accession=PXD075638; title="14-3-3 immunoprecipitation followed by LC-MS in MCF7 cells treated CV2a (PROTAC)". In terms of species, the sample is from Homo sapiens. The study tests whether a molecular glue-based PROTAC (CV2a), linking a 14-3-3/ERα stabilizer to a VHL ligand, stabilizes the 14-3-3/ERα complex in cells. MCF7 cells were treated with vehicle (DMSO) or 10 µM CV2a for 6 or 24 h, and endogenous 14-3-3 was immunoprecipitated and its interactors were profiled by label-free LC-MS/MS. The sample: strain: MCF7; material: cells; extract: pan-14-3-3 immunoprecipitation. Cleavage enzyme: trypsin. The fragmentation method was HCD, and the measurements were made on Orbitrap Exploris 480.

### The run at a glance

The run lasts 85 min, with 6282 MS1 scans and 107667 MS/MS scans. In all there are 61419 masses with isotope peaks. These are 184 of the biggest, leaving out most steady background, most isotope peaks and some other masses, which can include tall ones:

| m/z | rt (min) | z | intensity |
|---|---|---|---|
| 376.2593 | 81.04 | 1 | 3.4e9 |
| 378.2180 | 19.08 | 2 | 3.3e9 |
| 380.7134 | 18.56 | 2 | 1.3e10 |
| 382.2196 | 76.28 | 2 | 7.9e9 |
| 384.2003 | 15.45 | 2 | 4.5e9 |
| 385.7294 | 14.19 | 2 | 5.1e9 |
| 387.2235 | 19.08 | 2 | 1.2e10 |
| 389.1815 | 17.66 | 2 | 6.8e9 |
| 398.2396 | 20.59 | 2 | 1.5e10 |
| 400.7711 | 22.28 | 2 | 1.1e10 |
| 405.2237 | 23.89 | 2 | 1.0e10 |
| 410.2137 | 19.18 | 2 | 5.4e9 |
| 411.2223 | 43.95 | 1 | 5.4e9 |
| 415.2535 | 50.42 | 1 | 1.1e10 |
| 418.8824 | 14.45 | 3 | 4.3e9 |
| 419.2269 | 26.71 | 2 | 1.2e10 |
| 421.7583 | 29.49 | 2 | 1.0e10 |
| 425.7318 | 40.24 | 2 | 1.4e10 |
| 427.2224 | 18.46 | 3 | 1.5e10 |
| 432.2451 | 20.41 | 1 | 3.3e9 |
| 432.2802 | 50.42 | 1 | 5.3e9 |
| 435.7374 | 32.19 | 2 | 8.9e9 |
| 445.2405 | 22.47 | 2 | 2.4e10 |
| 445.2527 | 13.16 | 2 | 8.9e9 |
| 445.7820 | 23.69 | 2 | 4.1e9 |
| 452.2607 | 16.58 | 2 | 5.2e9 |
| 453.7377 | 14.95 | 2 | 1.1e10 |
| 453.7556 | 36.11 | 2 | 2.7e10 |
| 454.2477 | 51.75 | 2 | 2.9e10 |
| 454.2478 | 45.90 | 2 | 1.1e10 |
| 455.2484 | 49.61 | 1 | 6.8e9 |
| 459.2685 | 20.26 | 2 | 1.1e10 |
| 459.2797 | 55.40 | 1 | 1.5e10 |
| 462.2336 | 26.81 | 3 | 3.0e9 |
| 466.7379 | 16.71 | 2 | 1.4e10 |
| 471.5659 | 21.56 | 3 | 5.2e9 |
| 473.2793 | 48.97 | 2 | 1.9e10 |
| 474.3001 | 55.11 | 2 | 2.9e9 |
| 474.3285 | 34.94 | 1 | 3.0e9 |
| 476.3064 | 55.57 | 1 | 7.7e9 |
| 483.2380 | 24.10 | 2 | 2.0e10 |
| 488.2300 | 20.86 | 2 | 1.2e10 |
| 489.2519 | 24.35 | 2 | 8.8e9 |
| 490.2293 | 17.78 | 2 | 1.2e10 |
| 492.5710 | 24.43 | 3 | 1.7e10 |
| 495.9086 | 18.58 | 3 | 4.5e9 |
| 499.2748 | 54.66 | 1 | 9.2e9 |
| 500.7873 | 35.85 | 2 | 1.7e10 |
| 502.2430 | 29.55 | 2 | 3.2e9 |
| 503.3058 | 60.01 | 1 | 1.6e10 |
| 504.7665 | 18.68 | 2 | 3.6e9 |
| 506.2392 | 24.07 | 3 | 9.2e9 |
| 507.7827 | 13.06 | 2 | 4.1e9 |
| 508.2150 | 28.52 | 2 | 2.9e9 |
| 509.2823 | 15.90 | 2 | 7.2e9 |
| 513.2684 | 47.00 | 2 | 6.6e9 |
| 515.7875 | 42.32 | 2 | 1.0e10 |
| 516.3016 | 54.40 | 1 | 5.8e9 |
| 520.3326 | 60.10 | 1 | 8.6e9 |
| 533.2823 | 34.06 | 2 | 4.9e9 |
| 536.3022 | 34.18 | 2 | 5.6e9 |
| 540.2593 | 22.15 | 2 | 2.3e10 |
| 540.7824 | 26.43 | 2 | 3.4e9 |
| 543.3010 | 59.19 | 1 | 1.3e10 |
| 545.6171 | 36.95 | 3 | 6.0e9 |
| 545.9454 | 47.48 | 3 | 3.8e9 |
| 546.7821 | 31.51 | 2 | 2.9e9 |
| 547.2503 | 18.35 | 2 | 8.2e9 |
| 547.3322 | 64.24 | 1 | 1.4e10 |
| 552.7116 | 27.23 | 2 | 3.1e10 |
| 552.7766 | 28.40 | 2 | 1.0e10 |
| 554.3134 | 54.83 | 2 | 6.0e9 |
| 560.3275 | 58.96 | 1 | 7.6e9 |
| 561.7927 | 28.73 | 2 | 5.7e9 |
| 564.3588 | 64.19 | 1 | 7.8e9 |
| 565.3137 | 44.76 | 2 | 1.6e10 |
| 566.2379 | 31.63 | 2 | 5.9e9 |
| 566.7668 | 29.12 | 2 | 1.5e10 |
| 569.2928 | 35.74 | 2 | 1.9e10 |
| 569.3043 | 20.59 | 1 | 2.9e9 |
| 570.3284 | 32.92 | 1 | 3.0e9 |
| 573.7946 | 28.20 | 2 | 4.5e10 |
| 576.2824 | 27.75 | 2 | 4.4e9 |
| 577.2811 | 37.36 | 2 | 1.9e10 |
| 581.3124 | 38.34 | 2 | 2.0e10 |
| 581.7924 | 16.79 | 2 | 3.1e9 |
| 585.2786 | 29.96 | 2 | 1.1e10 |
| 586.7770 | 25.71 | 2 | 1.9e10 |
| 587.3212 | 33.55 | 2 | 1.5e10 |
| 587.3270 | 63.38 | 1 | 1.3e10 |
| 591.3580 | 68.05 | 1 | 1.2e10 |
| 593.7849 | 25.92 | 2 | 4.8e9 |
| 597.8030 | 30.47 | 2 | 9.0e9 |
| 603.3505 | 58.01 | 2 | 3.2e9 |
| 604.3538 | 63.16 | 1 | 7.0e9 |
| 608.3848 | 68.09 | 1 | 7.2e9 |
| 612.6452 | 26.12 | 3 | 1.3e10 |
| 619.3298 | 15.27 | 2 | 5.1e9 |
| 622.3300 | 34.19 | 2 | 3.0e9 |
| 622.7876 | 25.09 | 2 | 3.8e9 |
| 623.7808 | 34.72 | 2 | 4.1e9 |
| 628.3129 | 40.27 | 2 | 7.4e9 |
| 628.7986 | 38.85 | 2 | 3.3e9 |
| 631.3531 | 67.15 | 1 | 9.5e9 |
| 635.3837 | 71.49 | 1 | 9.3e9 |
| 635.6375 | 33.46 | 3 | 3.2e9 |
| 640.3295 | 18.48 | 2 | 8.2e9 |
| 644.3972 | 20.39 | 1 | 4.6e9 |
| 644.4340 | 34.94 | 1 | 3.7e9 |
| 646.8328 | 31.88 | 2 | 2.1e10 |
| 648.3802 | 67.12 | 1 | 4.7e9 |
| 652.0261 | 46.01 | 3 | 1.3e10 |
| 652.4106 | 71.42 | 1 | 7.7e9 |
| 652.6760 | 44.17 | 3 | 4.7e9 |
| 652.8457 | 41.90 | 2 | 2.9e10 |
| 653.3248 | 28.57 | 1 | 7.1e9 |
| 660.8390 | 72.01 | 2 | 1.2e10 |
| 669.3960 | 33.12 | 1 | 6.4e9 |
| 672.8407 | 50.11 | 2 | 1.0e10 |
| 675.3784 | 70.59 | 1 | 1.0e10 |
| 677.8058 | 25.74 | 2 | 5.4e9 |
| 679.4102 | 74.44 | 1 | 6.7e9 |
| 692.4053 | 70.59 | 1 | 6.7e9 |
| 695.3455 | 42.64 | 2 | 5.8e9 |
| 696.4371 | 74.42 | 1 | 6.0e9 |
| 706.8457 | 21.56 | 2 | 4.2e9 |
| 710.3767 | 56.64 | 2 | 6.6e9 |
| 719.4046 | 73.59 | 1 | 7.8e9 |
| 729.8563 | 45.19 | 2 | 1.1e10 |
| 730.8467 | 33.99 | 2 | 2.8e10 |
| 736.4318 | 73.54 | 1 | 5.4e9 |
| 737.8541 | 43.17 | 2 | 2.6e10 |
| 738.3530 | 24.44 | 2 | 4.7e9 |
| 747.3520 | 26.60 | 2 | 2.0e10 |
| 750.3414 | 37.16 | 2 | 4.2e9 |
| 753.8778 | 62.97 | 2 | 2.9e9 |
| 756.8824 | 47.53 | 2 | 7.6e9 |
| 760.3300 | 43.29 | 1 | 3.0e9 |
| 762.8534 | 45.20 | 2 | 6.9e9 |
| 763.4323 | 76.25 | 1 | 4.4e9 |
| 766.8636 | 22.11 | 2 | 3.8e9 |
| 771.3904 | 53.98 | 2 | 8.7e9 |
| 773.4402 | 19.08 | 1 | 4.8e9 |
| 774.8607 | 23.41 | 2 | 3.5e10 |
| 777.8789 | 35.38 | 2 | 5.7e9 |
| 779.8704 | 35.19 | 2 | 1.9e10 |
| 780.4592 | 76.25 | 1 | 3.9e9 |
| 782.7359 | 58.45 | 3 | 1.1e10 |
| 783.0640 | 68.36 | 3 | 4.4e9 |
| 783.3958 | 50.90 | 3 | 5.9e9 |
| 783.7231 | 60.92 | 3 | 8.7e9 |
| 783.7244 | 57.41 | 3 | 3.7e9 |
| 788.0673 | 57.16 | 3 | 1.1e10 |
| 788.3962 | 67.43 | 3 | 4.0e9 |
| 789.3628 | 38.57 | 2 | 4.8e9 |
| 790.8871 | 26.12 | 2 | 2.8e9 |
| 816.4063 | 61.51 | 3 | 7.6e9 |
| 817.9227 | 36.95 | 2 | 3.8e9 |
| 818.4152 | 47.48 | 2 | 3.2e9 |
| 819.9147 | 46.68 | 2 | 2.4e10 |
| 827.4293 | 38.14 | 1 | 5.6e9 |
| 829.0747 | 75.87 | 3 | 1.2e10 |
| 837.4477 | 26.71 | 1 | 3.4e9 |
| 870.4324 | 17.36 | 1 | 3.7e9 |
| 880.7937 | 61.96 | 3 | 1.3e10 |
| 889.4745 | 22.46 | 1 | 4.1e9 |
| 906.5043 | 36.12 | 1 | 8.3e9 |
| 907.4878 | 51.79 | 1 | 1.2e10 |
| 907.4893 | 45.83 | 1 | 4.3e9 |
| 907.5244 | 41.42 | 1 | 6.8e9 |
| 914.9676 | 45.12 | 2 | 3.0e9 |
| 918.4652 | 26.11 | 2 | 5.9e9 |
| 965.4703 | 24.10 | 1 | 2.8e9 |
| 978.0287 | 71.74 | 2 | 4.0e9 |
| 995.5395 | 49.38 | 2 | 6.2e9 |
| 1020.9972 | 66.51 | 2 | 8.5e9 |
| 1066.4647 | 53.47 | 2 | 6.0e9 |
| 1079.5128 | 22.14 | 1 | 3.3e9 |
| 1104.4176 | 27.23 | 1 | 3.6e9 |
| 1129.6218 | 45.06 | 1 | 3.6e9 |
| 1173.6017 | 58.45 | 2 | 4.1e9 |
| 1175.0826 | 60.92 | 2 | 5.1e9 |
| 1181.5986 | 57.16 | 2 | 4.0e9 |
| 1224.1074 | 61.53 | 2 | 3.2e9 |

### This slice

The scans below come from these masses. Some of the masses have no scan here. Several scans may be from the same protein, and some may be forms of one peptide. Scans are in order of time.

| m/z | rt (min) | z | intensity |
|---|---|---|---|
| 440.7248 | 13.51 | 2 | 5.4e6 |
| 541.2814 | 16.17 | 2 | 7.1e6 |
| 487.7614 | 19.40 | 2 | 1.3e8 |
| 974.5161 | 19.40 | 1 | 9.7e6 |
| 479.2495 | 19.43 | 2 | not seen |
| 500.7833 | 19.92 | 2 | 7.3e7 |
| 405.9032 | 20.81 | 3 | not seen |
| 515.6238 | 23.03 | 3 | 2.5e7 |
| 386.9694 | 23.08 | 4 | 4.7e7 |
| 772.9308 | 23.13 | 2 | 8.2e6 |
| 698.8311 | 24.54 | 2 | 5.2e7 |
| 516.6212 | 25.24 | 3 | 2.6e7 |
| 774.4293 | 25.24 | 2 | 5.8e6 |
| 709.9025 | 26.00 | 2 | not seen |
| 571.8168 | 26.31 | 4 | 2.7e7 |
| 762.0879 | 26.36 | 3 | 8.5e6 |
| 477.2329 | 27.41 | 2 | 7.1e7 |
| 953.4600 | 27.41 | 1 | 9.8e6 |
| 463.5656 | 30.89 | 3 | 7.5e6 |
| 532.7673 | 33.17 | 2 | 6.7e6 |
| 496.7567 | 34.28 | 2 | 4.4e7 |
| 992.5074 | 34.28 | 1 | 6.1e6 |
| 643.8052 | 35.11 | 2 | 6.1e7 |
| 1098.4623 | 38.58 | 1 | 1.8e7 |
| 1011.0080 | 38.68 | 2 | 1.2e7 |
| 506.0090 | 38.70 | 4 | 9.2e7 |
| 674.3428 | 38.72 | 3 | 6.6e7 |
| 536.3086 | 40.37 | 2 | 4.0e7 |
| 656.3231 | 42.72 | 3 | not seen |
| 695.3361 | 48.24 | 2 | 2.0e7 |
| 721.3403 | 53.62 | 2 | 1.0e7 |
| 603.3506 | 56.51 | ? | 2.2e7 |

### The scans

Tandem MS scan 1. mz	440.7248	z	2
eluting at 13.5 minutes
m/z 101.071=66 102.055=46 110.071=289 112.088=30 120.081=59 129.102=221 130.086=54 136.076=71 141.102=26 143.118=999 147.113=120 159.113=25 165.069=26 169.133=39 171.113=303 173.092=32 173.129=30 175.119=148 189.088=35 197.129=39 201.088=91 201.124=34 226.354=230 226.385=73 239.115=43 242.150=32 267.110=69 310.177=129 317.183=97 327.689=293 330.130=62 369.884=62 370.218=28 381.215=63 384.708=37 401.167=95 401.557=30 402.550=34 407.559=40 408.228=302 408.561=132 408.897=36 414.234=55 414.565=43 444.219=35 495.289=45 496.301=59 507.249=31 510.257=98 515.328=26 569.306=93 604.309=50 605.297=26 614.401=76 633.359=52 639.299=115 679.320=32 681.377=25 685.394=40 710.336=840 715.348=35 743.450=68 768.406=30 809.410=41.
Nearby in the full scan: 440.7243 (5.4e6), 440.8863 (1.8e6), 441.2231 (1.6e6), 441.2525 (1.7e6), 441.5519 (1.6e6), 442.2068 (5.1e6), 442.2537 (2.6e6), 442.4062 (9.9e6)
Ion assignments: 143.12 [a2] | 710.34 [y6] | 171.11 [b2] | 129.10 [y1-H2O] | 310.18 [y2] | 147.11 [y1] | 639.30 [y5] | 510.26 [y4] | 401.17 [int. AEEA] | 201.09 [int. AE] | 136.08 [immonium Y] | 381.22 [y3] | 330.13 [int. AEE] | 130.09 [y1-NH3] | 102.06 [immonium E] | 809.41 [y7] | 173.09 [int. AE-CO] | 242.15 [b3]
Assignment: AVAEEAYK (0.99)
From: Unconventional myosin-Vc (MYO5C, Q9NQX4) (or a close relative)

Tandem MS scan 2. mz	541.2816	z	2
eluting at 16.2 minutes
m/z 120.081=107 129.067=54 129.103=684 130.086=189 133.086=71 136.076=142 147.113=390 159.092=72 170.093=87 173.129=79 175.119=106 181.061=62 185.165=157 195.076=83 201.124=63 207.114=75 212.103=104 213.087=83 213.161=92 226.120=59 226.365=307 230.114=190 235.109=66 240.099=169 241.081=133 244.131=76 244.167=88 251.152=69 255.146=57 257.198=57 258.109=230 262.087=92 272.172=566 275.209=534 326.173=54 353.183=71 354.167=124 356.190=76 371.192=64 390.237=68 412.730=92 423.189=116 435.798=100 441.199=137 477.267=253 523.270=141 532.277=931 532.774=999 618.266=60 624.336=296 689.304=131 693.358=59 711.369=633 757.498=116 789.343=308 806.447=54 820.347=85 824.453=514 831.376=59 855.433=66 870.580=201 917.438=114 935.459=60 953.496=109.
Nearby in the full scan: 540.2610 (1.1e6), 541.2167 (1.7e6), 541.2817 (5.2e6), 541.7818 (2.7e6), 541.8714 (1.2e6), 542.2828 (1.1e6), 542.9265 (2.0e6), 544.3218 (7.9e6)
Ion assignments: 532.77 [prec-H2O^2+ iso1] | 532.28 [prec-H2O^2+] | 129.10 [y1-H2O] | 711.37 [y6] | 275.21 [y2] | 824.45 [y7] | 147.11 [y1] | 789.34 [b7-H2O] | 624.34 [y5] | 477.27 [y4] | 258.11 [b2] | 230.11 [a2] | 130.09 [y1-NH3] | 240.10 [b2-H2O] | 441.20 [b4-NH3] | 241.08 [b2-NH3] | 354.17 [b3-NH3] | 917.44 [b8-H2O] | 953.50 [y8] | 120.08 [immonium F] | 412.73 [y7^2+] | 173.13 [int. LS-CO] | 244.13 [int. DK] | 356.19 [y6^2+] | 207.11 [int. SF-CO] | 353.18 [b3-H2O] | 390.24 [y3] | 235.11 [int. SF] | 371.19 [b3] | 201.12 [int. LS] | 693.36 [y6-H2O] | 257.20 [y2-H2O] | 806.45 [y7-H2O]
Assignment: QELSFSDKK (0.99)
From: Unconventional myosin-Vc (MYO5C, Q9NQX4)

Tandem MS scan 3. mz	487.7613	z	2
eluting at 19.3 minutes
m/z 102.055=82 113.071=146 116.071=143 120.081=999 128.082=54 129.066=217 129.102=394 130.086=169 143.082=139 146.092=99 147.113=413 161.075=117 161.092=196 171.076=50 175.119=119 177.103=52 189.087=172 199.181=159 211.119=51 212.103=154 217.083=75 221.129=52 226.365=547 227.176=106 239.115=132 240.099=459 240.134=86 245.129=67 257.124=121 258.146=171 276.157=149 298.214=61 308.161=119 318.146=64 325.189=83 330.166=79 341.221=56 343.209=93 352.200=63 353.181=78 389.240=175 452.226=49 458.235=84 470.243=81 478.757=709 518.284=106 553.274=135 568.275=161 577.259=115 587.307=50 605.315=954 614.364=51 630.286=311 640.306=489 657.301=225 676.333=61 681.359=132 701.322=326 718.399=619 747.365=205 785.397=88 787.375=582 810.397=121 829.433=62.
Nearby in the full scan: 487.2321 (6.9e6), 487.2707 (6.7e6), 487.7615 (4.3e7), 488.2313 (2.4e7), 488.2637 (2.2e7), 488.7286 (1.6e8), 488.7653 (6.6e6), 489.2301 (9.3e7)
Ion assignments: 605.32 [y5] | 478.76 [prec-H2O^2+] | 718.40 [y6] | 240.10 [b2-NH3] | 147.11 [y1] | 129.10 [y1-H2O] | 389.24 [y3] | 258.15 [y2-H2O] | 130.09 [y1-NH3] | 568.28 [b5-H2O] | 276.16 [y2] | 681.36 [b6-H2O] | 239.12 [b2-H2O] | 810.40 [b7-H2O] | 257.12 [b2] | 518.28 [y4] | 102.06 [immonium E] | 330.17 [int. ISE] | 353.18 [b3-NH3] | 352.20 [b3-H2O] | 829.43 [y7-NH3] | 587.31 [y5-H2O]
Assignment: QQISELEK (0.99)
From: Unconventional myosin-Vc (MYO5C, Q9NQX4)
Looks chimeric with: STFSTNYR (2+), giving 175.12 [y1] | 189.09 [b2] | 452.23 [y3] | 553.27 [y4] | 640.31 [y5] | 787.38 [y6]

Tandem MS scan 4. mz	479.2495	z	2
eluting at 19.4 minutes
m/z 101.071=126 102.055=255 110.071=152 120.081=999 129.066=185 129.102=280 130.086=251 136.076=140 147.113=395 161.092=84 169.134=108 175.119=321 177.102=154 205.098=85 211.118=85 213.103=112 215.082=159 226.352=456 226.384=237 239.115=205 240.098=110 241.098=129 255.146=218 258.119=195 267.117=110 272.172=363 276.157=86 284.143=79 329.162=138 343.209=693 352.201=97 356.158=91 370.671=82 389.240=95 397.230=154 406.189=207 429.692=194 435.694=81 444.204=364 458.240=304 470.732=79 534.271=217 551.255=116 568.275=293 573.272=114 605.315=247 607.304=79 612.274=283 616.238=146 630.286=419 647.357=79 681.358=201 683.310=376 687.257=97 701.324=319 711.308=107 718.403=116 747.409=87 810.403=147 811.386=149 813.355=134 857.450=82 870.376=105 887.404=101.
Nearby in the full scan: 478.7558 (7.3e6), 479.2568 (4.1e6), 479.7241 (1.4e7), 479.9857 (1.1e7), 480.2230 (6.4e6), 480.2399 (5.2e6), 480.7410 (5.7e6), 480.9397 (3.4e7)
Compared with scan 3, this peptide measures about 17.02 Da lighter. Recurring here: scan 3's y1, y2, y3, y5 and y6. Moved by the same mass: scan 3's b2 to 240.10.
Ion assignments: 147.11 [y1] | 129.10 [y1-H2O] | 102.06 [immonium E] | 130.09 [y1-NH3] | 605.32 [y5] | 811.39 [b7] | 101.07 [immonium Q] | 718.40 [y6] | 240.10 [b2] | 389.24 [y3] | 276.16 [y2] | 470.73 [prec-NH3^2+]
Assignment: [Gln->pyro-Glu]-QQISELEK (0.90)
From: Unconventional myosin-Vc (MYO5C, Q9NQX4)

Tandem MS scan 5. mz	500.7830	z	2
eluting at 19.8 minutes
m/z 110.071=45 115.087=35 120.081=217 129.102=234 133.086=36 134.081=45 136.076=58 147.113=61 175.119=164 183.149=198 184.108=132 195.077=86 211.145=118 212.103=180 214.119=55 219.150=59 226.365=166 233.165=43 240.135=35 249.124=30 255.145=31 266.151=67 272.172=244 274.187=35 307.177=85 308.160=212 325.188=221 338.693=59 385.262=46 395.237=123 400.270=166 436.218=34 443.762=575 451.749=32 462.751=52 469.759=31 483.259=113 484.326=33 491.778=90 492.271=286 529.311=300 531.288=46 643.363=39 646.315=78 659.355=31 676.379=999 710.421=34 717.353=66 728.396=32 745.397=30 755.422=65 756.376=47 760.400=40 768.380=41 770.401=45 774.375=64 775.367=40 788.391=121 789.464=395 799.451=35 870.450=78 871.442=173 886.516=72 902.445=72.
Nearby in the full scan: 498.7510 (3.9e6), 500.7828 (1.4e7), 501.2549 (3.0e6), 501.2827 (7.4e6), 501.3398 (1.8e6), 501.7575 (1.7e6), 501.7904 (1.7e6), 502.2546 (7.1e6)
Ion assignments: 676.38 [y5] | 443.76 [y7^2+] | 789.46 [y6] | 529.31 [y4] | 492.27 [prec-NH3^2+] | 272.17 [y2] | 325.19 [b3] | 120.08 [immonium F] | 308.16 [b3-NH3] | 183.15 [int. PL-CO] | 212.10 [b2] | 400.27 [y3] | 175.12 [y1] | 184.11 [a2] | 395.24 [y6^2+] | 211.15 [int. PL] | 491.78 [prec-H2O^2+] | 195.08 [b2-NH3] | 307.18 [b3-H2O] | 886.52 [y7] | 338.69 [y5^2+] | 255.15 [y2-NH3] | 659.36 [y5-NH3]
Assignment: NPLFEKPR (0.99)
From: Unconventional myosin-Vc (MYO5C, Q9NQX4)

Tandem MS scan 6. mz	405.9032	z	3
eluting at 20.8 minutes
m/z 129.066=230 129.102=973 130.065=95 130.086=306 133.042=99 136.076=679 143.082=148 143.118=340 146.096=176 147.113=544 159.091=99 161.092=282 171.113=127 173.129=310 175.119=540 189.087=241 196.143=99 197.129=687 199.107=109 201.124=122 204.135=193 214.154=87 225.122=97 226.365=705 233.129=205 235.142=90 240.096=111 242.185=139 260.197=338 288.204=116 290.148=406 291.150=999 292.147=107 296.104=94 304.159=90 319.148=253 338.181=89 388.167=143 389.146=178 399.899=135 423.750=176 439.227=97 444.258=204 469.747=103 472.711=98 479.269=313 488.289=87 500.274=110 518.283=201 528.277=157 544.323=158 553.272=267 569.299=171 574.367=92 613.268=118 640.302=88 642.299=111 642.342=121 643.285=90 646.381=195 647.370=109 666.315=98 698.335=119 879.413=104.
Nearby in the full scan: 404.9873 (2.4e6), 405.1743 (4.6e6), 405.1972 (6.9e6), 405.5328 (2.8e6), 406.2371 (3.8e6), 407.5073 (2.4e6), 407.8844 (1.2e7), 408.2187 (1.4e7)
Ion assignments: 129.10 [y1-H2O] | 147.11 [y1] | 260.20 [y2] | 479.27 [y8-NH3^2+] | 130.09 [y1-NH3] | 518.28 [y4] | 646.38 [y5] | 423.75 [y7^2+] | 544.32 [y9^2+] | 242.19 [y2-H2O] | 399.90 [prec-H2O^3+] | 500.27 [y4-H2O] | 469.75 [b8-H2O^2+] | 225.12 [b2-NH3] | 439.23 [b4-H2O] | 214.15 [a2]
Assignment: QIQSLKEEIK (0.99)
From: Unconventional myosin-Vc (MYO5C, Q9NQX4)

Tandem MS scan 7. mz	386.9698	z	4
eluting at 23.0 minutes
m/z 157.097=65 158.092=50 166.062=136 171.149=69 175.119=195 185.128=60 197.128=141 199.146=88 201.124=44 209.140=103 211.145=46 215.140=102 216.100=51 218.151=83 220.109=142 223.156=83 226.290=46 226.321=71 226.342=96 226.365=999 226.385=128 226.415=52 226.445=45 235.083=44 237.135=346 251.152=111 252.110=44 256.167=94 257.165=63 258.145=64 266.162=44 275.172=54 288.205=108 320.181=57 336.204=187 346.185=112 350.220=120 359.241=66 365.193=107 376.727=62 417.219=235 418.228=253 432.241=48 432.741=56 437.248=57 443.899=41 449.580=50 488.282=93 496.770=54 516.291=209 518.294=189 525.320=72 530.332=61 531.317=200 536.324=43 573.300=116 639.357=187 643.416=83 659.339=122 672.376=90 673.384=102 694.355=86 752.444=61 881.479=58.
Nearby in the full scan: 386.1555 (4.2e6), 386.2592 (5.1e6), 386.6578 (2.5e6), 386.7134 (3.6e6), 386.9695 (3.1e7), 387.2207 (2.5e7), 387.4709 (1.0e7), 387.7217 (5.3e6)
Ion assignments: 336.20 [b3] | 639.36 [y5] | 199.15 [b2] | 525.32 [y4] | 171.15 [a2] | 258.15 [y2-NH3] | 376.73 [y6^2+] | 752.44 [y6] | 881.48 [y7] | 320.18 [y5^2+] | 432.74 [y7-NH3^2+] | 275.17 [y2] | 496.77 [y8-NH3^2+] | 449.58 [y11^3+] | 432.24 [y7-H2O^2+] | 536.32 [b5]
Assignment: VVHLSQEINHLQK (0.99)
From: Unconventional myosin-Vc (MYO5C, Q9NQX4)

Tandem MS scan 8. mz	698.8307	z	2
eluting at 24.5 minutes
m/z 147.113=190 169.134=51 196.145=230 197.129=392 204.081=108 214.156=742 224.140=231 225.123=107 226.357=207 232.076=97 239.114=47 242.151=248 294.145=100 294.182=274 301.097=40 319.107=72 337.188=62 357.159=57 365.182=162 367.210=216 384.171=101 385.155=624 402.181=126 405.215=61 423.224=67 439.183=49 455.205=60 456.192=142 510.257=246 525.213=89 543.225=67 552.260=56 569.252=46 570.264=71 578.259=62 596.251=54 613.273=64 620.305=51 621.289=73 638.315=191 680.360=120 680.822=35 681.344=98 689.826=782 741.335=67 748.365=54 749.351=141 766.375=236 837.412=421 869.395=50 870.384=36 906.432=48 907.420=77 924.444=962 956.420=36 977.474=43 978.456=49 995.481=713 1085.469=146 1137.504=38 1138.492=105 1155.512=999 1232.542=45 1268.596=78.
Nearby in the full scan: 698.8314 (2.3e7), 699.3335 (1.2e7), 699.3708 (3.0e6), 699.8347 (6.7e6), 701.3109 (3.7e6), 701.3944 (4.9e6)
Ion assignments: 1155.51 [y10] | 924.44 [y8] | 689.83 [prec-H2O^2+] | 214.16 [a2] | 995.48 [y9] | 385.16 [b3-NH3] | 837.41 [y7] | 294.18 [y2] | 242.15 [b2] | 510.26 [y4] | 766.38 [y6] | 224.14 [b2-H2O] | 638.32 [y5] | 147.11 [y1] | 1085.47 [b10-H2O] | 456.19 [b4-NH3] | 749.35 [y6-NH3] | 402.18 [b3] | 204.08 [int. C[Carbamidomethyl]A-CO] | 225.12 [b2-NH3] | 1138.49 [y10-NH3] | 384.17 [b3-H2O] | 232.08 [int. C[Carbamidomethyl]A] | 1268.60 [y11] | 907.42 [y8-NH3] | 621.29 [y5-NH3] | 319.11 [int. C[Carbamidomethyl]AS] | 423.22 [y3] | 543.23 [b5-NH3] | 741.34 [b7-H2O] | 613.27 [b6-H2O] | 578.26 [y10^2+] | 405.22 [y3-H2O] | 455.21 [b4-H2O] | 748.37 [y6-H2O] | 620.31 [y5-H2O] | 869.40 [b8-H2O] | 978.46 [y9-NH3] | 906.43 [y8-H2O] | 569.25 [y10-H2O^2+] | 1232.54 [b11-H2O] | 977.47 [y9-H2O] | 301.10 [int. C[Carbamidomethyl]AS-H2O] | 1137.50 [y10-H2O] | 956.42 [b9-H2O] | 870.38 [b8-NH3]
Assignment: QLC[Carbamidomethyl]ASAQQSEFK (0.99)
From: Unconventional myosin-Vc (MYO5C, Q9NQX4)

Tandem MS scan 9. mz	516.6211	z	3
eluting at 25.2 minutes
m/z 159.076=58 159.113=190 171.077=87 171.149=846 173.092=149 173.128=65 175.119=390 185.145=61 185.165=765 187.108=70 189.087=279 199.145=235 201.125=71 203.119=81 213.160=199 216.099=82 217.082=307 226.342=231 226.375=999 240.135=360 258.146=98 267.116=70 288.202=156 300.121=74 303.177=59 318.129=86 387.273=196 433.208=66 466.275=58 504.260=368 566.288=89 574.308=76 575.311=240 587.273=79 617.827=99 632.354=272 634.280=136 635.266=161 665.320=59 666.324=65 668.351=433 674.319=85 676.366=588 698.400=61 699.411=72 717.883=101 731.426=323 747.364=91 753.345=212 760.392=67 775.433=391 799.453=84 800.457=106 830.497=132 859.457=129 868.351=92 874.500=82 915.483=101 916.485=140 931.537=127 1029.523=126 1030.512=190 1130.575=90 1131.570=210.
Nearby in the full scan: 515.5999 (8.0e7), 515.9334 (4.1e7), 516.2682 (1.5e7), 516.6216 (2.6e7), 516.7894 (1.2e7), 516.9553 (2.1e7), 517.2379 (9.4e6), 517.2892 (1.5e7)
Ion assignments: 185.17 [a2] | 668.35 [y12^2+] | 175.12 [y1] | 504.26 [y4] | 731.43 [y6] | 632.35 [y5] | 213.16 [b2] | 916.49 [b9] | 830.50 [y7] | 931.54 [y8] | 717.88 [y13^2+] | 617.83 [y11^2+] | 1130.58 [y10-NH3] | 318.13 [int. SET] | 574.31 [y10^2+] | 300.12 [int. SET-H2O] | 466.28 [y8^2+]
Assignment: IVTSSETVVKPMTR (0.99)
From: Unconventional myosin-Vc (MYO5C, Q9NQX4)

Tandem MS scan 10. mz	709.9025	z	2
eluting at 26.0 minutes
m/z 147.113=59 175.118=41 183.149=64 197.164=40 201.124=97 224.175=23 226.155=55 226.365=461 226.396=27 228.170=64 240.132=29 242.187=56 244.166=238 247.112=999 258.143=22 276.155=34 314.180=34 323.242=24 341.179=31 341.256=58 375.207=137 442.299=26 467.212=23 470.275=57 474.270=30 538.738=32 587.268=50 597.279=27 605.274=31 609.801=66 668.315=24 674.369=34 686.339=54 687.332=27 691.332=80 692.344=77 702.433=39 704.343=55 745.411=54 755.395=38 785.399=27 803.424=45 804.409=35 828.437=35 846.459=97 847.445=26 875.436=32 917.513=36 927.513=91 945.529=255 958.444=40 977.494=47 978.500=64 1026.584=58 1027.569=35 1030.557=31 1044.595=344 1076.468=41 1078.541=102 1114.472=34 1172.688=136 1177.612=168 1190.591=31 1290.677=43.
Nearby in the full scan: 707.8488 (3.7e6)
Ion assignments: 247.11 [y2] | 1044.60 [b10] | 945.53 [b9] | 1177.61 [y11] | 375.21 [y3] | 1172.69 [b11] | 1078.54 [y10] | 846.46 [b8] | 201.12 [int. VT] | 927.51 [b9-H2O] | 228.17 [int. VK] | 341.26 [b3] | 1026.58 [b10-H2O] | 242.19 [b2] | 226.16 [int. KP] | 745.41 [b7] | 977.49 [y9] | 803.42 [y7] | 1290.68 [y12] | 828.44 [b8-H2O] | 1027.57 [b10-NH3] | 474.27 [y4] | 442.30 [b4] | 323.24 [b3-H2O] | 224.18 [b2-H2O]
Assignment: KIVTSSETVVKPM (0.99)
From: Unconventional myosin-Vc (MYO5C, Q9NQX4)

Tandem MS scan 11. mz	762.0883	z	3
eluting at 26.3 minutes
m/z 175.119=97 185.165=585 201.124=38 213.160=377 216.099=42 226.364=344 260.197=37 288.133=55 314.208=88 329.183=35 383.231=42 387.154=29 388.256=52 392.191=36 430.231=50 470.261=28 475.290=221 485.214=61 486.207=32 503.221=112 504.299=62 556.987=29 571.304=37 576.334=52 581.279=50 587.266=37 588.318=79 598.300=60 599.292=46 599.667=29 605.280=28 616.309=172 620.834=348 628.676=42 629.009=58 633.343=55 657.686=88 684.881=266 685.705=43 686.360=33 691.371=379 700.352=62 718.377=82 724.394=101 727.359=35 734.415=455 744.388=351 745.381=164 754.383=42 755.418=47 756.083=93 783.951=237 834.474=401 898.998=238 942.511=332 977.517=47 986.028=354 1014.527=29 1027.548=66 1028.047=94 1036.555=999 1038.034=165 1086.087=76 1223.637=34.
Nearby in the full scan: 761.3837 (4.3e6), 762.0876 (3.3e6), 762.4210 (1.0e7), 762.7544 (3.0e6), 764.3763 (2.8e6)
Against scan 9, the neutral mass is about 736.40 Da heavier. Recurring here: scan 9's b2 and y1. Shifted by that mass, divided by the ion's charge: scan 9's y8^2+ to 834.47 (y15^2+ here), y10^2+ to 942.51 (y17^2+ here), y11^2+ to 986.03 (y18^2+ here), y12^2+ to 1036.56 (y19^2+ here), y13^2+ to 1086.09 (y20^2+ here).
Ion assignments: 1036.56 [y19^2+] | 185.17 [a2] | 734.42 [y13^2+] | 834.47 [y15^2+] | 691.37 [y19^3+] | 213.16 [b2] | 986.03 [y18^2+] | 620.83 [y11^2+] | 942.51 [y17^2+] | 684.88 [y12^2+] | 899.00 [y16^2+] | 783.95 [y14^2+] | 724.39 [y20^3+] | 175.12 [y1] | 1028.05 [y19-NH3^2+] | 756.08 [prec-H2O^3+] | 657.69 [y18^3+] | 314.21 [b3] | 1086.09 [y20^2+] | 700.35 [b7-H2O] | 977.52 [y18-NH3^2+] | 755.42 [y7] | 383.23 [b4-H2O] | 201.12 [int. VT] | 1223.64 [y11-NH3] | 470.26 [b5-H2O]
Assignment: IVTSSETVVKPMTRPQAVNAR (0.99)
From: Unconventional myosin-Vc (MYO5C, Q9NQX4)

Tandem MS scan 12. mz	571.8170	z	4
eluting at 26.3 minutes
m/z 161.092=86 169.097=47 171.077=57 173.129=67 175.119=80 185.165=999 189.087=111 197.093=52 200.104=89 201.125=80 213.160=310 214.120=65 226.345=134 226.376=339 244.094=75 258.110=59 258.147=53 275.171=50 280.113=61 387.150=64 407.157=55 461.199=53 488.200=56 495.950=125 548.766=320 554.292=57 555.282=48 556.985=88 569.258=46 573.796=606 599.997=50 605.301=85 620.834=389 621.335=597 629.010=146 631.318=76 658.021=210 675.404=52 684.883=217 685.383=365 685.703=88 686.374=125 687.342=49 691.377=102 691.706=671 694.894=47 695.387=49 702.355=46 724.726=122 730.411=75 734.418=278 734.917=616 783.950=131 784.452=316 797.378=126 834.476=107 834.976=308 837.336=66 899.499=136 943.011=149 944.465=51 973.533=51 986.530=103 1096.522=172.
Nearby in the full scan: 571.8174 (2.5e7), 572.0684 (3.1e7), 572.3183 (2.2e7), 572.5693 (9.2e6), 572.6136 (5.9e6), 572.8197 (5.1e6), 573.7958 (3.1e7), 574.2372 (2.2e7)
Same neutral mass as scan 11, at another charge and at about the same time. Recurring here: scan 11's b2, y1, y11^2+, y12^2+, y13^2+, y14^2+, y15^2+ and y19^3+.
Ion assignments: 185.17 [a2] | 620.83 [y11^2+] | 213.16 [b2] | 734.42 [y13^2+] | 684.88 [y12^2+] | 783.95 [y14^2+] | 834.48 [y15^2+] | 691.38 [y19^3+] | 175.12 [y1]
Assignment: IVTSSETVVKPMTRPQAVNAR (0.90)
From: Unconventional myosin-Vc (MYO5C, Q9NQX4)

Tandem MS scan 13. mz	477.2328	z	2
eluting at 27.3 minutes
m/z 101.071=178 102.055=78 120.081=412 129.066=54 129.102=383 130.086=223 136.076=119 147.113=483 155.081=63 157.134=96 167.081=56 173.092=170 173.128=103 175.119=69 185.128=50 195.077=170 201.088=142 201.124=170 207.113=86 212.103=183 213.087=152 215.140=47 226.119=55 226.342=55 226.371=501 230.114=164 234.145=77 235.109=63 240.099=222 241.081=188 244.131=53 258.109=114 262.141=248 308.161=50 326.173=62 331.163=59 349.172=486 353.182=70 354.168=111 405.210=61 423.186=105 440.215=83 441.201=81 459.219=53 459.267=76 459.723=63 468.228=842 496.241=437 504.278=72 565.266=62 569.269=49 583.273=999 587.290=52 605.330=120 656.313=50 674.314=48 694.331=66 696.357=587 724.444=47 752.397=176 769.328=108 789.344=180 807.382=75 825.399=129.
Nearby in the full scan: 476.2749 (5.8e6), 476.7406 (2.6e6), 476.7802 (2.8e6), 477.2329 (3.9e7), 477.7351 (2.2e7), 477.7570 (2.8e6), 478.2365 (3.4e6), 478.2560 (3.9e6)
Against scan 2, the neutral mass is about 128.10 Da lighter. Shared peaks include that scan's b2 and y1. Shifted by that mass: that scan's y3 to 262.14 (y2 here), y4 to 349.17 (y3 here), y5 to 496.24 (y4 here), y6 to 583.27 (y5 here), y7 to 696.36 (y6 here).
Ion assignments: 583.27 [y5] | 468.23 [prec-H2O^2+] | 696.36 [y6] | 349.17 [y3] | 147.11 [y1] | 496.24 [y4] | 120.08 [immonium F] | 129.10 [y1-H2O] | 262.14 [y2] | 130.09 [y1-NH3] | 240.10 [b2-H2O] | 241.08 [b2-NH3] | 789.34 [b7-H2O] | 101.07 [a1] | 201.12 [int. LS] | 230.11 [a2] | 825.40 [y7] | 258.11 [b2] | 354.17 [b3-NH3] | 173.13 [int. LS-CO] | 207.11 [int. SF-CO] | 440.22 [b4-H2O] | 441.20 [b4-NH3] | 102.06 [immonium E] | 807.38 [y7-H2O] | 353.18 [b3-H2O] | 235.11 [int. SF] | 565.27 [y5-H2O] | 331.16 [y3-H2O] | 244.13 [y2-H2O] | 674.31 [b6-H2O]
Assignment: QELSFSDK (0.99)
From: Unconventional myosin-Vc (MYO5C, Q9NQX4)

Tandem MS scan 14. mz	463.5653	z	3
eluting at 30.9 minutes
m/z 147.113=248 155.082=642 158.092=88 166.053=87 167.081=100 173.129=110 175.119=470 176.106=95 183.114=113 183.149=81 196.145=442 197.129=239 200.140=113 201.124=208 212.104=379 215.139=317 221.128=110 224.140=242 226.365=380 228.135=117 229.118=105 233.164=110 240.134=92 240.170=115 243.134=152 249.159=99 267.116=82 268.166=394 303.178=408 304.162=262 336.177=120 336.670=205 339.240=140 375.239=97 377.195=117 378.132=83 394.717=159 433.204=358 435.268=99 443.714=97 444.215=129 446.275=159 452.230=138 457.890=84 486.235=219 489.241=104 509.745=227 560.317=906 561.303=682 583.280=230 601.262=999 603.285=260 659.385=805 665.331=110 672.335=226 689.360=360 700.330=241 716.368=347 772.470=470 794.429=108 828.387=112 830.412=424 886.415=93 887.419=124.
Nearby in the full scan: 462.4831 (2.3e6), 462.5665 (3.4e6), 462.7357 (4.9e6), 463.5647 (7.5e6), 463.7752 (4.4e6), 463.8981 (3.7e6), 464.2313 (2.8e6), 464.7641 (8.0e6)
Ion assignments: no ion series assigned
Assignment: no confident match

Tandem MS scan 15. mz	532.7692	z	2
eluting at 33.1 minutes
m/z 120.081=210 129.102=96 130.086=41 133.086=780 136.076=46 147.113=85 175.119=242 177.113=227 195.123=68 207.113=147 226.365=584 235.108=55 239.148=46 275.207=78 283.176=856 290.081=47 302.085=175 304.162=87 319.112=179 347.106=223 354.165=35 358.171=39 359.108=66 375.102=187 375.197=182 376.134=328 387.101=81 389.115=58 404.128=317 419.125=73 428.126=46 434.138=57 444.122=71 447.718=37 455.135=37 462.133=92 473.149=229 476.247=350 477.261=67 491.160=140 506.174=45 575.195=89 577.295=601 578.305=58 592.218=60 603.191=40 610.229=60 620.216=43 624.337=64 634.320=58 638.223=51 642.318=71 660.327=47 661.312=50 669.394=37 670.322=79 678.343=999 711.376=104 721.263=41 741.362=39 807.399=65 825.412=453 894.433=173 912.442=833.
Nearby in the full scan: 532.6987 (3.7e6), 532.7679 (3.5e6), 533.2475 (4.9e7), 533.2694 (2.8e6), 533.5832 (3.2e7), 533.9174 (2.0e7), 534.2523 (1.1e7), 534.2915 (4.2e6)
Relative to scan 2, the neutral mass is about 17.02 Da lighter. Recurring here: that scan's y1, y2, y4, y5 and y6. Moved by the same mass: scan 2's b3 to 354.17.
Ion assignments: 120.08 [immonium F] | 711.38 [y6] | 129.10 [y1-H2O] | 304.16 [y5-NH3^2+] | 147.11 [y1] | 275.21 [y2] | 477.26 [y4] | 624.34 [y5] | 130.09 [y1-NH3] | 354.17 [b3]
Assignment: [Gln->pyro-Glu]-QELSFSDKK (0.90)
From: Unconventional myosin-Vc (MYO5C, Q9NQX4)

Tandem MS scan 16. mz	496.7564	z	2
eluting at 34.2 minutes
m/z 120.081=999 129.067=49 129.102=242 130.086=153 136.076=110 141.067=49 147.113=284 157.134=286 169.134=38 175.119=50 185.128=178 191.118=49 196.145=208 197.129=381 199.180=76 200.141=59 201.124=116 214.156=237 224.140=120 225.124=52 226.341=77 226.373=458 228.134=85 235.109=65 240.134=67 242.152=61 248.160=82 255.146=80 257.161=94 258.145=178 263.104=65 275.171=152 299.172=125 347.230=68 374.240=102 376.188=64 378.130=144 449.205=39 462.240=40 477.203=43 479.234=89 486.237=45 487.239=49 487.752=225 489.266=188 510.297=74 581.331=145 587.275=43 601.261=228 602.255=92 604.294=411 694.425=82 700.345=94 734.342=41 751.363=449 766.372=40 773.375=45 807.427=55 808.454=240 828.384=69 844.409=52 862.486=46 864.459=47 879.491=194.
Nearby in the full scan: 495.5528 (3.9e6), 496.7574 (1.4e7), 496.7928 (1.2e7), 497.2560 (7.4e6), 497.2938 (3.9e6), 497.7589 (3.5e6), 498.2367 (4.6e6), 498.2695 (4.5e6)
Ion assignments: 120.08 [immonium F] | 751.36 [y6] | 604.29 [y5] | 147.11 [y1] | 129.10 [y1-H2O] | 214.16 [a2] | 601.26 [b5-H2O] | 487.75 [prec-H2O^2+] | 489.27 [y4] | 258.15 [y2-NH3] | 130.09 [y1-NH3] | 275.17 [y2] | 378.13 [int. FDD] | 224.14 [b2-H2O] | 374.24 [y3] | 257.16 [y2-H2O] | 228.13 [int. VQ] | 828.38 [b7-H2O] | 263.10 [int. FD] | 235.11 [int. FD-CO] | 376.19 [y6^2+] | 242.15 [b2] | 200.14 [int. VQ-CO] | 225.12 [b2-NH3] | 486.24 [b4-H2O] | 734.34 [y6-NH3]
Assignment: QLFDDVQK (0.99)
From: Unconventional myosin-Vc (MYO5C, Q9NQX4)

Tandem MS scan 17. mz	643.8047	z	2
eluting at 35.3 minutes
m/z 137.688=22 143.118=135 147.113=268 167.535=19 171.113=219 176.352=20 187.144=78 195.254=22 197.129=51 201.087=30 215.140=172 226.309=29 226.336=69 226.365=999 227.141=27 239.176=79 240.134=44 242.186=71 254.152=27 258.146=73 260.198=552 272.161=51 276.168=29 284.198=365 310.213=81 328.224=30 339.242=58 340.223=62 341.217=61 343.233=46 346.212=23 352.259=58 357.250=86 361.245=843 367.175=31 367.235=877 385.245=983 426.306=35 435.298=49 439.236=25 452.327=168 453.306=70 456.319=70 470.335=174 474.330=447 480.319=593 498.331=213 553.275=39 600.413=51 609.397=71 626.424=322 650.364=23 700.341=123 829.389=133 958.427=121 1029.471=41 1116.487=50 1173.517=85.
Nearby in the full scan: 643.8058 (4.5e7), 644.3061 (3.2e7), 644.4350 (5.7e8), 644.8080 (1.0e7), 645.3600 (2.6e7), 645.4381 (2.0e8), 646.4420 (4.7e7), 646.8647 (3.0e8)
Ion assignments: 171.11 [b2] | 143.12 [a2] | 829.39 [y6] | 700.34 [y5] | 958.43 [y7] | 1173.52 [y10] | 258.15 [b3] | 1116.49 [y9] | 240.13 [b3-H2O] | 1029.47 [y8] | 553.28 [y4] | 276.17 [y2] | 439.24 [y3]
Assignment: LGSAEEFNYTR (0.90)
From: Unconventional myosin-Vc (MYO5C, Q9NQX4)

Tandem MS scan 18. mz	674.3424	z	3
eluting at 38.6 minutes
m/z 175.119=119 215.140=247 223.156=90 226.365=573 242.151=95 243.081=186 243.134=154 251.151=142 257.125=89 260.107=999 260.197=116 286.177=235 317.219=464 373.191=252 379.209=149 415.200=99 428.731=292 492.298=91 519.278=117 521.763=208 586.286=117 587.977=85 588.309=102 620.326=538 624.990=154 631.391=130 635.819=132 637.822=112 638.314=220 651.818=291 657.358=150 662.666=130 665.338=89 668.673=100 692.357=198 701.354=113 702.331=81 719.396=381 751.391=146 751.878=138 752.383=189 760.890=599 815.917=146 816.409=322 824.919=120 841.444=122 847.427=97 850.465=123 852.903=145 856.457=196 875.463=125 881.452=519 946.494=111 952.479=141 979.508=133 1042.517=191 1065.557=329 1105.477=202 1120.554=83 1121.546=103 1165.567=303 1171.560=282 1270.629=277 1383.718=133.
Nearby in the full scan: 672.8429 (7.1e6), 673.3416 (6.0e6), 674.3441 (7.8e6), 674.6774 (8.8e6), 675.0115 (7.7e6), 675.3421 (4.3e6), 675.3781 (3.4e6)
Ion assignments: 260.11 [b2] | 760.89 [y14^2+] | 620.33 [y6] | 317.22 [y3] | 719.40 [y7] | 816.41 [y15-NH3^2+] | 1165.57 [b10] | 428.73 [y8^2+] | 651.82 [b11^2+] | 1171.56 [y11] | 1270.63 [y12] | 373.19 [b3] | 638.31 [b5] | 521.76 [y10^2+] | 692.36 [y13^2+] | 856.46 [y8] | 1042.52 [y10] | 752.38 [y14-NH3^2+] | 243.08 [b2-NH3] | 379.21 [int. LQH] | 815.92 [y15-H2O^2+] | 751.39 [b6] | 852.90 [b15^2+] | 251.15 [int. HL] | 751.88 [b13^2+] | 1383.72 [y13] | 979.51 [b8] | 635.82 [y12^2+] | 850.47 [b7] | 824.92 [y15^2+] | 586.29 [y11^2+] | 519.28 [y5] | 260.20 [y2] | 701.35 [b12^2+] | 588.31 [y16^3+ iso1] | 668.67 [prec-NH3^3+] | 242.15 [int. QL] | 223.16 [int. HL-CO] | 587.98 [y16^3+]
Assignment: MQLQHLVEGEHVTSDGLK (0.99)
From: Unconventional myosin-Vc (MYO5C, Q9NQX4)

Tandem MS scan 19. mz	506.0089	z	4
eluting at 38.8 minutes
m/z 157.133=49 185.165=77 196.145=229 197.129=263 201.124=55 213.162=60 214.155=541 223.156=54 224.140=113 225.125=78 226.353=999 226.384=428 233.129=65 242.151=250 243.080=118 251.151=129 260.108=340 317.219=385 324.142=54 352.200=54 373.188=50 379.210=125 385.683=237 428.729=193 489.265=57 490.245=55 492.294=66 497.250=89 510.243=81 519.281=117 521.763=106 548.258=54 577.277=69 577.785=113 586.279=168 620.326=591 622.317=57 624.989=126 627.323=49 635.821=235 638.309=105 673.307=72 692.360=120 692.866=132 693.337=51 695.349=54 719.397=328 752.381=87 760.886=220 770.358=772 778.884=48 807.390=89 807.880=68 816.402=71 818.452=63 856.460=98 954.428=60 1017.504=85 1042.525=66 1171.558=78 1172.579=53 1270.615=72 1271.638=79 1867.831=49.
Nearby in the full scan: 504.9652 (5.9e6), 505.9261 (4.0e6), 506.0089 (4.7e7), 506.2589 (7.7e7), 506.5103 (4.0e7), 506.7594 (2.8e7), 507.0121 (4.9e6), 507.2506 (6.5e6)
Same neutral mass as scan 18, at another charge and at about the same time. Shared peaks include scan 18's y10, y10^2+, y11, y11^2+, y12, y12^2+, y13^2+ and y14^2+.
Ion assignments: 620.33 [y6] | 317.22 [y3] | 260.11 [b2] | 719.40 [y7] | 635.82 [y12^2+] | 760.89 [y14^2+] | 428.73 [y8^2+] | 586.28 [y11^2+] | 692.87 [y13^2+ iso1] | 379.21 [int. LQH] | 692.36 [y13^2+] | 243.08 [b2-NH3] | 519.28 [y5] | 521.76 [y10^2+] | 638.31 [b5] | 856.46 [y8] | 752.38 [y14-NH3^2+] | 510.24 [b9-NH3^2+] | 1171.56 [y11] | 1270.62 [y12] | 816.40 [y15-NH3^2+] | 577.28 [y11-H2O^2+] | 1042.53 [y10] | 492.29 [int. LQHL] | 373.19 [b3]
Assignment: MQLQHLVEGEHVTSDGLK (0.99)
From: Unconventional myosin-Vc (MYO5C, Q9NQX4)

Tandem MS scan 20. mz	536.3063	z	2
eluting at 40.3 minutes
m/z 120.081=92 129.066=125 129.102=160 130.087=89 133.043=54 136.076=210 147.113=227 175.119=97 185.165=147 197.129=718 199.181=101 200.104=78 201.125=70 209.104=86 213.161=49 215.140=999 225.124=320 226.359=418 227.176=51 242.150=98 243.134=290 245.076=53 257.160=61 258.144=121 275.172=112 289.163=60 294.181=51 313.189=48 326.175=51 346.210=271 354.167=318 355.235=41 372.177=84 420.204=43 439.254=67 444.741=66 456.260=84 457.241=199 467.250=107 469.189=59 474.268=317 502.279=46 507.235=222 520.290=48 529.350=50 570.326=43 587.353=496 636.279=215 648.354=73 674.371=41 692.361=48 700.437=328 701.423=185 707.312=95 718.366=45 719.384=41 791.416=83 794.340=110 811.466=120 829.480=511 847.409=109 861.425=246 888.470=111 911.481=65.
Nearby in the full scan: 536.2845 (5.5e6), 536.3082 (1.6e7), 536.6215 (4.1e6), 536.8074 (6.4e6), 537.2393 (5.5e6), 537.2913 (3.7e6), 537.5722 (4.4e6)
Ion assignments: 215.14 [a2] | 829.48 [y7] | 587.35 [y5] | 700.44 [y6] | 225.12 [b2-H2O] | 354.17 [b3-H2O] | 474.27 [y4] | 243.13 [b2] | 346.21 [y3] | 147.11 [y1] | 457.24 [y4-NH3] | 129.10 [y1-H2O] | 258.14 [y2-NH3] | 811.47 [y7-H2O] | 275.17 [y2] | 467.25 [b4-H2O] | 199.18 [int. LL-CO] | 242.15 [int. LQ] | 130.09 [y1-NH3] | 372.18 [b3] | 456.26 [y4-H2O] | 200.10 [int. QA] | 257.16 [y2-H2O] | 294.18 [y5^2+] | 227.18 [int. LL] | 313.19 [int. LQA] | 570.33 [y5-NH3] | 355.24 [int. LLQ]
Assignment: EIELLQAQK (0.99)
From: Unconventional myosin-Vc (MYO5C, Q9NQX4)
Looks chimeric with: ELEDVTESAESMNR (3+), giving 175.12 [y1] | 289.16 [y2] | 420.20 [y3] | 507.24 [y4] | 636.28 [y5] | 707.31 [y6]

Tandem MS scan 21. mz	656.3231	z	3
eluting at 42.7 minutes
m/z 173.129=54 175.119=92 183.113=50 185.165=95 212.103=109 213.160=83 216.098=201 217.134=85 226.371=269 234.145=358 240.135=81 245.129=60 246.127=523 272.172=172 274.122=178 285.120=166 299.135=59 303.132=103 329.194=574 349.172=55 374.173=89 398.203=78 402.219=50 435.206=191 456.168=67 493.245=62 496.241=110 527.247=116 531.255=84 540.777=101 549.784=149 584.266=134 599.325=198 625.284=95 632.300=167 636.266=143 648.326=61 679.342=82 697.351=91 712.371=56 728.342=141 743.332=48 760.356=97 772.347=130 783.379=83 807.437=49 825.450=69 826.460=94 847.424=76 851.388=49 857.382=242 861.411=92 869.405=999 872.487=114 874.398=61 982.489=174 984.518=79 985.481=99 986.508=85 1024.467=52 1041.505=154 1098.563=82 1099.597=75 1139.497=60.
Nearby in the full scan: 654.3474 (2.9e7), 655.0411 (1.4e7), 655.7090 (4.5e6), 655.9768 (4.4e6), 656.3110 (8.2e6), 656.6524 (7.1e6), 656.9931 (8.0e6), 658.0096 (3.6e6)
Ion assignments: 869.41 [y7] | 246.13 [a2] | 234.15 [y2] | 857.38 [b7] | 435.21 [y7^2+] | 274.12 [b2] | 982.49 [y8] | 549.78 [b9^2+] | 636.27 [int. PFEFD] | 728.34 [b6] | 584.27 [int. PNDEK] | 772.35 [y6] | 496.24 [y4] | 212.10 [int. PN] | 540.78 [b9-H2O^2+] | 985.48 [b8] | 625.28 [y5] | 697.35 [int. PNDEKL] | 374.17 [int. PFE] | 217.13 [int. PF-CO] | 783.38 [y13^2+] | 1098.56 [b9] | 847.42 [y14^2+] | 493.25 [b8^2+] | 245.13 [int. PF] | 349.17 [y3] | 402.22 [b3] | 851.39 [y7-H2O]
Assignment: C[Carbamidomethyl]IKPNDEKLPFEFDSK (0.99)
From: Unconventional myosin-Vc (MYO5C, Q9NQX4)
Looks chimeric with: SQSLPNSLDYTQTSDPGR (3+), giving 175.12 [y1] | 216.10 [b2] | 303.13 [b3] | 329.19 [y3] | 531.26 [y5] | 632.30 [y6] | 760.36 [y7] | 861.41 [y8] | 1024.47 [y9] | 1139.50 [y10]

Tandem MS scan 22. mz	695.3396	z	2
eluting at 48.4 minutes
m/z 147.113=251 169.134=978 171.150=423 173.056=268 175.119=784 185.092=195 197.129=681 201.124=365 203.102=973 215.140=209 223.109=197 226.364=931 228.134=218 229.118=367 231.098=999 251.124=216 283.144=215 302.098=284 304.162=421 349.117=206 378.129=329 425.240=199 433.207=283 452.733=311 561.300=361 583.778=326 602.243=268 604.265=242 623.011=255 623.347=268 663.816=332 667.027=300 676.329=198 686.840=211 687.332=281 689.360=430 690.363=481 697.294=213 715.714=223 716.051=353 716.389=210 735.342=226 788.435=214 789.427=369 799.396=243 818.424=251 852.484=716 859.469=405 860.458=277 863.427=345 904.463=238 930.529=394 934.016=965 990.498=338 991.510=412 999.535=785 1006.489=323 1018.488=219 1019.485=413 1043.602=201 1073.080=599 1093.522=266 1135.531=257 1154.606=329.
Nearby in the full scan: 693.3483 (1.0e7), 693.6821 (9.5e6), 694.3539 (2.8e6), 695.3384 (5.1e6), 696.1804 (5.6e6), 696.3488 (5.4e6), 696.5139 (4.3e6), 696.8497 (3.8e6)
Ion assignments: 175.12 [y1] | 197.13 [a2] | 689.36 [y5] | 304.16 [y2] | 561.30 [y4] | 433.21 [y3] | 602.24 [b5] | 1018.49 [y8] | 788.44 [y6]
Assignment: [Gln->pyro-Glu]-QLFDDVQKEER (0.99)
From: Unconventional myosin-Vc (MYO5C, Q9NQX4)

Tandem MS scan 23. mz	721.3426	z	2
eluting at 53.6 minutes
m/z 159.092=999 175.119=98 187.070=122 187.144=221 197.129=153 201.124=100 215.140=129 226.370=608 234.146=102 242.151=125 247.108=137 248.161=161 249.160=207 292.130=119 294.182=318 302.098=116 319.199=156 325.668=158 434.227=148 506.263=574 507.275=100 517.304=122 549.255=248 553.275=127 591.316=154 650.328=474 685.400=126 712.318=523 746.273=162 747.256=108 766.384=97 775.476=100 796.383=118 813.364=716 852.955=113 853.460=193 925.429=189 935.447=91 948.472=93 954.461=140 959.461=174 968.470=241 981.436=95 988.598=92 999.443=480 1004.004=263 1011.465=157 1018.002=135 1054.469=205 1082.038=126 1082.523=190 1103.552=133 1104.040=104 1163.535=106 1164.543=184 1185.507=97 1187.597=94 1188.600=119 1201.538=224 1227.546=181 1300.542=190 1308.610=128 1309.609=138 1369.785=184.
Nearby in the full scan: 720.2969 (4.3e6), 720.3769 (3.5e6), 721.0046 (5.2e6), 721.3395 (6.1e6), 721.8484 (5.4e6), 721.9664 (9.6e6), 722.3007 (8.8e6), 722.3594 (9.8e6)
Ion assignments: 506.26 [y4] | 294.18 [y2] | 187.14 [a2] | 1227.55 [y10] | 1011.47 [y8] | 197.13 [b2-H2O] | 215.14 [b2] | 766.38 [y6]
Assignment: LTSENMM[Oxidation]IPDFK (0.85)
From: Unconventional myosin-Vc (MYO5C, Q9NQX4)

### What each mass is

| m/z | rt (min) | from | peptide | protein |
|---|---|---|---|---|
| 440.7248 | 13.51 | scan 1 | AVAEEAYK | MYO5C (or a close relative) |
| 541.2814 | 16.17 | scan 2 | QELSFSDKK | MYO5C |
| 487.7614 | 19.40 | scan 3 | QQISELEK | MYO5C |
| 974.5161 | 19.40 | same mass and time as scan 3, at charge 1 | QQISELEK | MYO5C |
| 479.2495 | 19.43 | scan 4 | [Gln->pyro-Glu]-QQISELEK | MYO5C |
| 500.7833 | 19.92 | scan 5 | NPLFEKPR | MYO5C |
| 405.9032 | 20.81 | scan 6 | QIQSLKEEIK | MYO5C |
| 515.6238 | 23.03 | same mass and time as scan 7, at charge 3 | VVHLSQEINHLQK | MYO5C |
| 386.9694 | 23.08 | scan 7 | VVHLSQEINHLQK | MYO5C |
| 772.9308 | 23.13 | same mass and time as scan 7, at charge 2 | VVHLSQEINHLQK | MYO5C |
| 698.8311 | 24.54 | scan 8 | QLC[Carbamidomethyl]ASAQQSEFK | MYO5C |
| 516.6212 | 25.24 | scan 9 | IVTSSETVVKPMTR | MYO5C |
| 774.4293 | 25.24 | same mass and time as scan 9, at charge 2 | IVTSSETVVKPMTR | MYO5C |
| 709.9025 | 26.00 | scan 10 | KIVTSSETVVKPM | MYO5C |
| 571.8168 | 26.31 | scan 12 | IVTSSETVVKPMTRPQAVNAR | MYO5C |
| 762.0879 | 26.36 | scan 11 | IVTSSETVVKPMTRPQAVNAR | MYO5C |
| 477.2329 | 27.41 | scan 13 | QELSFSDK | MYO5C |
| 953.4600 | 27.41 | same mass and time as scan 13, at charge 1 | QELSFSDK | MYO5C |
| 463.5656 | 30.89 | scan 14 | unknown | - |
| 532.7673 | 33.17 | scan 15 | [Gln->pyro-Glu]-QELSFSDKK | MYO5C |
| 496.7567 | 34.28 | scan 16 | QLFDDVQK | MYO5C |
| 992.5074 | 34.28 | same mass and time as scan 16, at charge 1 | QLFDDVQK | MYO5C |
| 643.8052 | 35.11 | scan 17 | LGSAEEFNYTR | MYO5C |
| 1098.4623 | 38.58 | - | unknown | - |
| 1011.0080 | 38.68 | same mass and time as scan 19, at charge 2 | MQLQHLVEGEHVTSDGLK | MYO5C |
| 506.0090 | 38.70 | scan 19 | MQLQHLVEGEHVTSDGLK | MYO5C |
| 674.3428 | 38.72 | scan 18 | MQLQHLVEGEHVTSDGLK | MYO5C |
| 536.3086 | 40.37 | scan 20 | EIELLQAQK | MYO5C |
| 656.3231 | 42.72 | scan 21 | C[Carbamidomethyl]IKPNDEKLPFEFDSK | MYO5C |
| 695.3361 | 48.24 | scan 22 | [Gln->pyro-Glu]-QLFDDVQKEER | MYO5C |
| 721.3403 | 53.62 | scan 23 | LTSENMM[Oxidation]IPDFK | MYO5C |
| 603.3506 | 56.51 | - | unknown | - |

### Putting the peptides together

- Scans 1, 2, 3, 4, 5, 6, 7, 8, 9, 10, 11, 12, 13, 15, 16, 17, 18, 19, 20, 21, 22 and 23: 18 peptides of Unconventional myosin-Vc (MYO5C, Q9NQX4). These scans cover residues 139-146, 262-273, 277-287, 377-398, 533-540, 649-664, 706-714, 996-1006, 1025-1034, 1041-1058, 1077-1085, 1173-1185 and 1204-1223 of its 1742 residues. 1 of the peptides could also come from a close relative.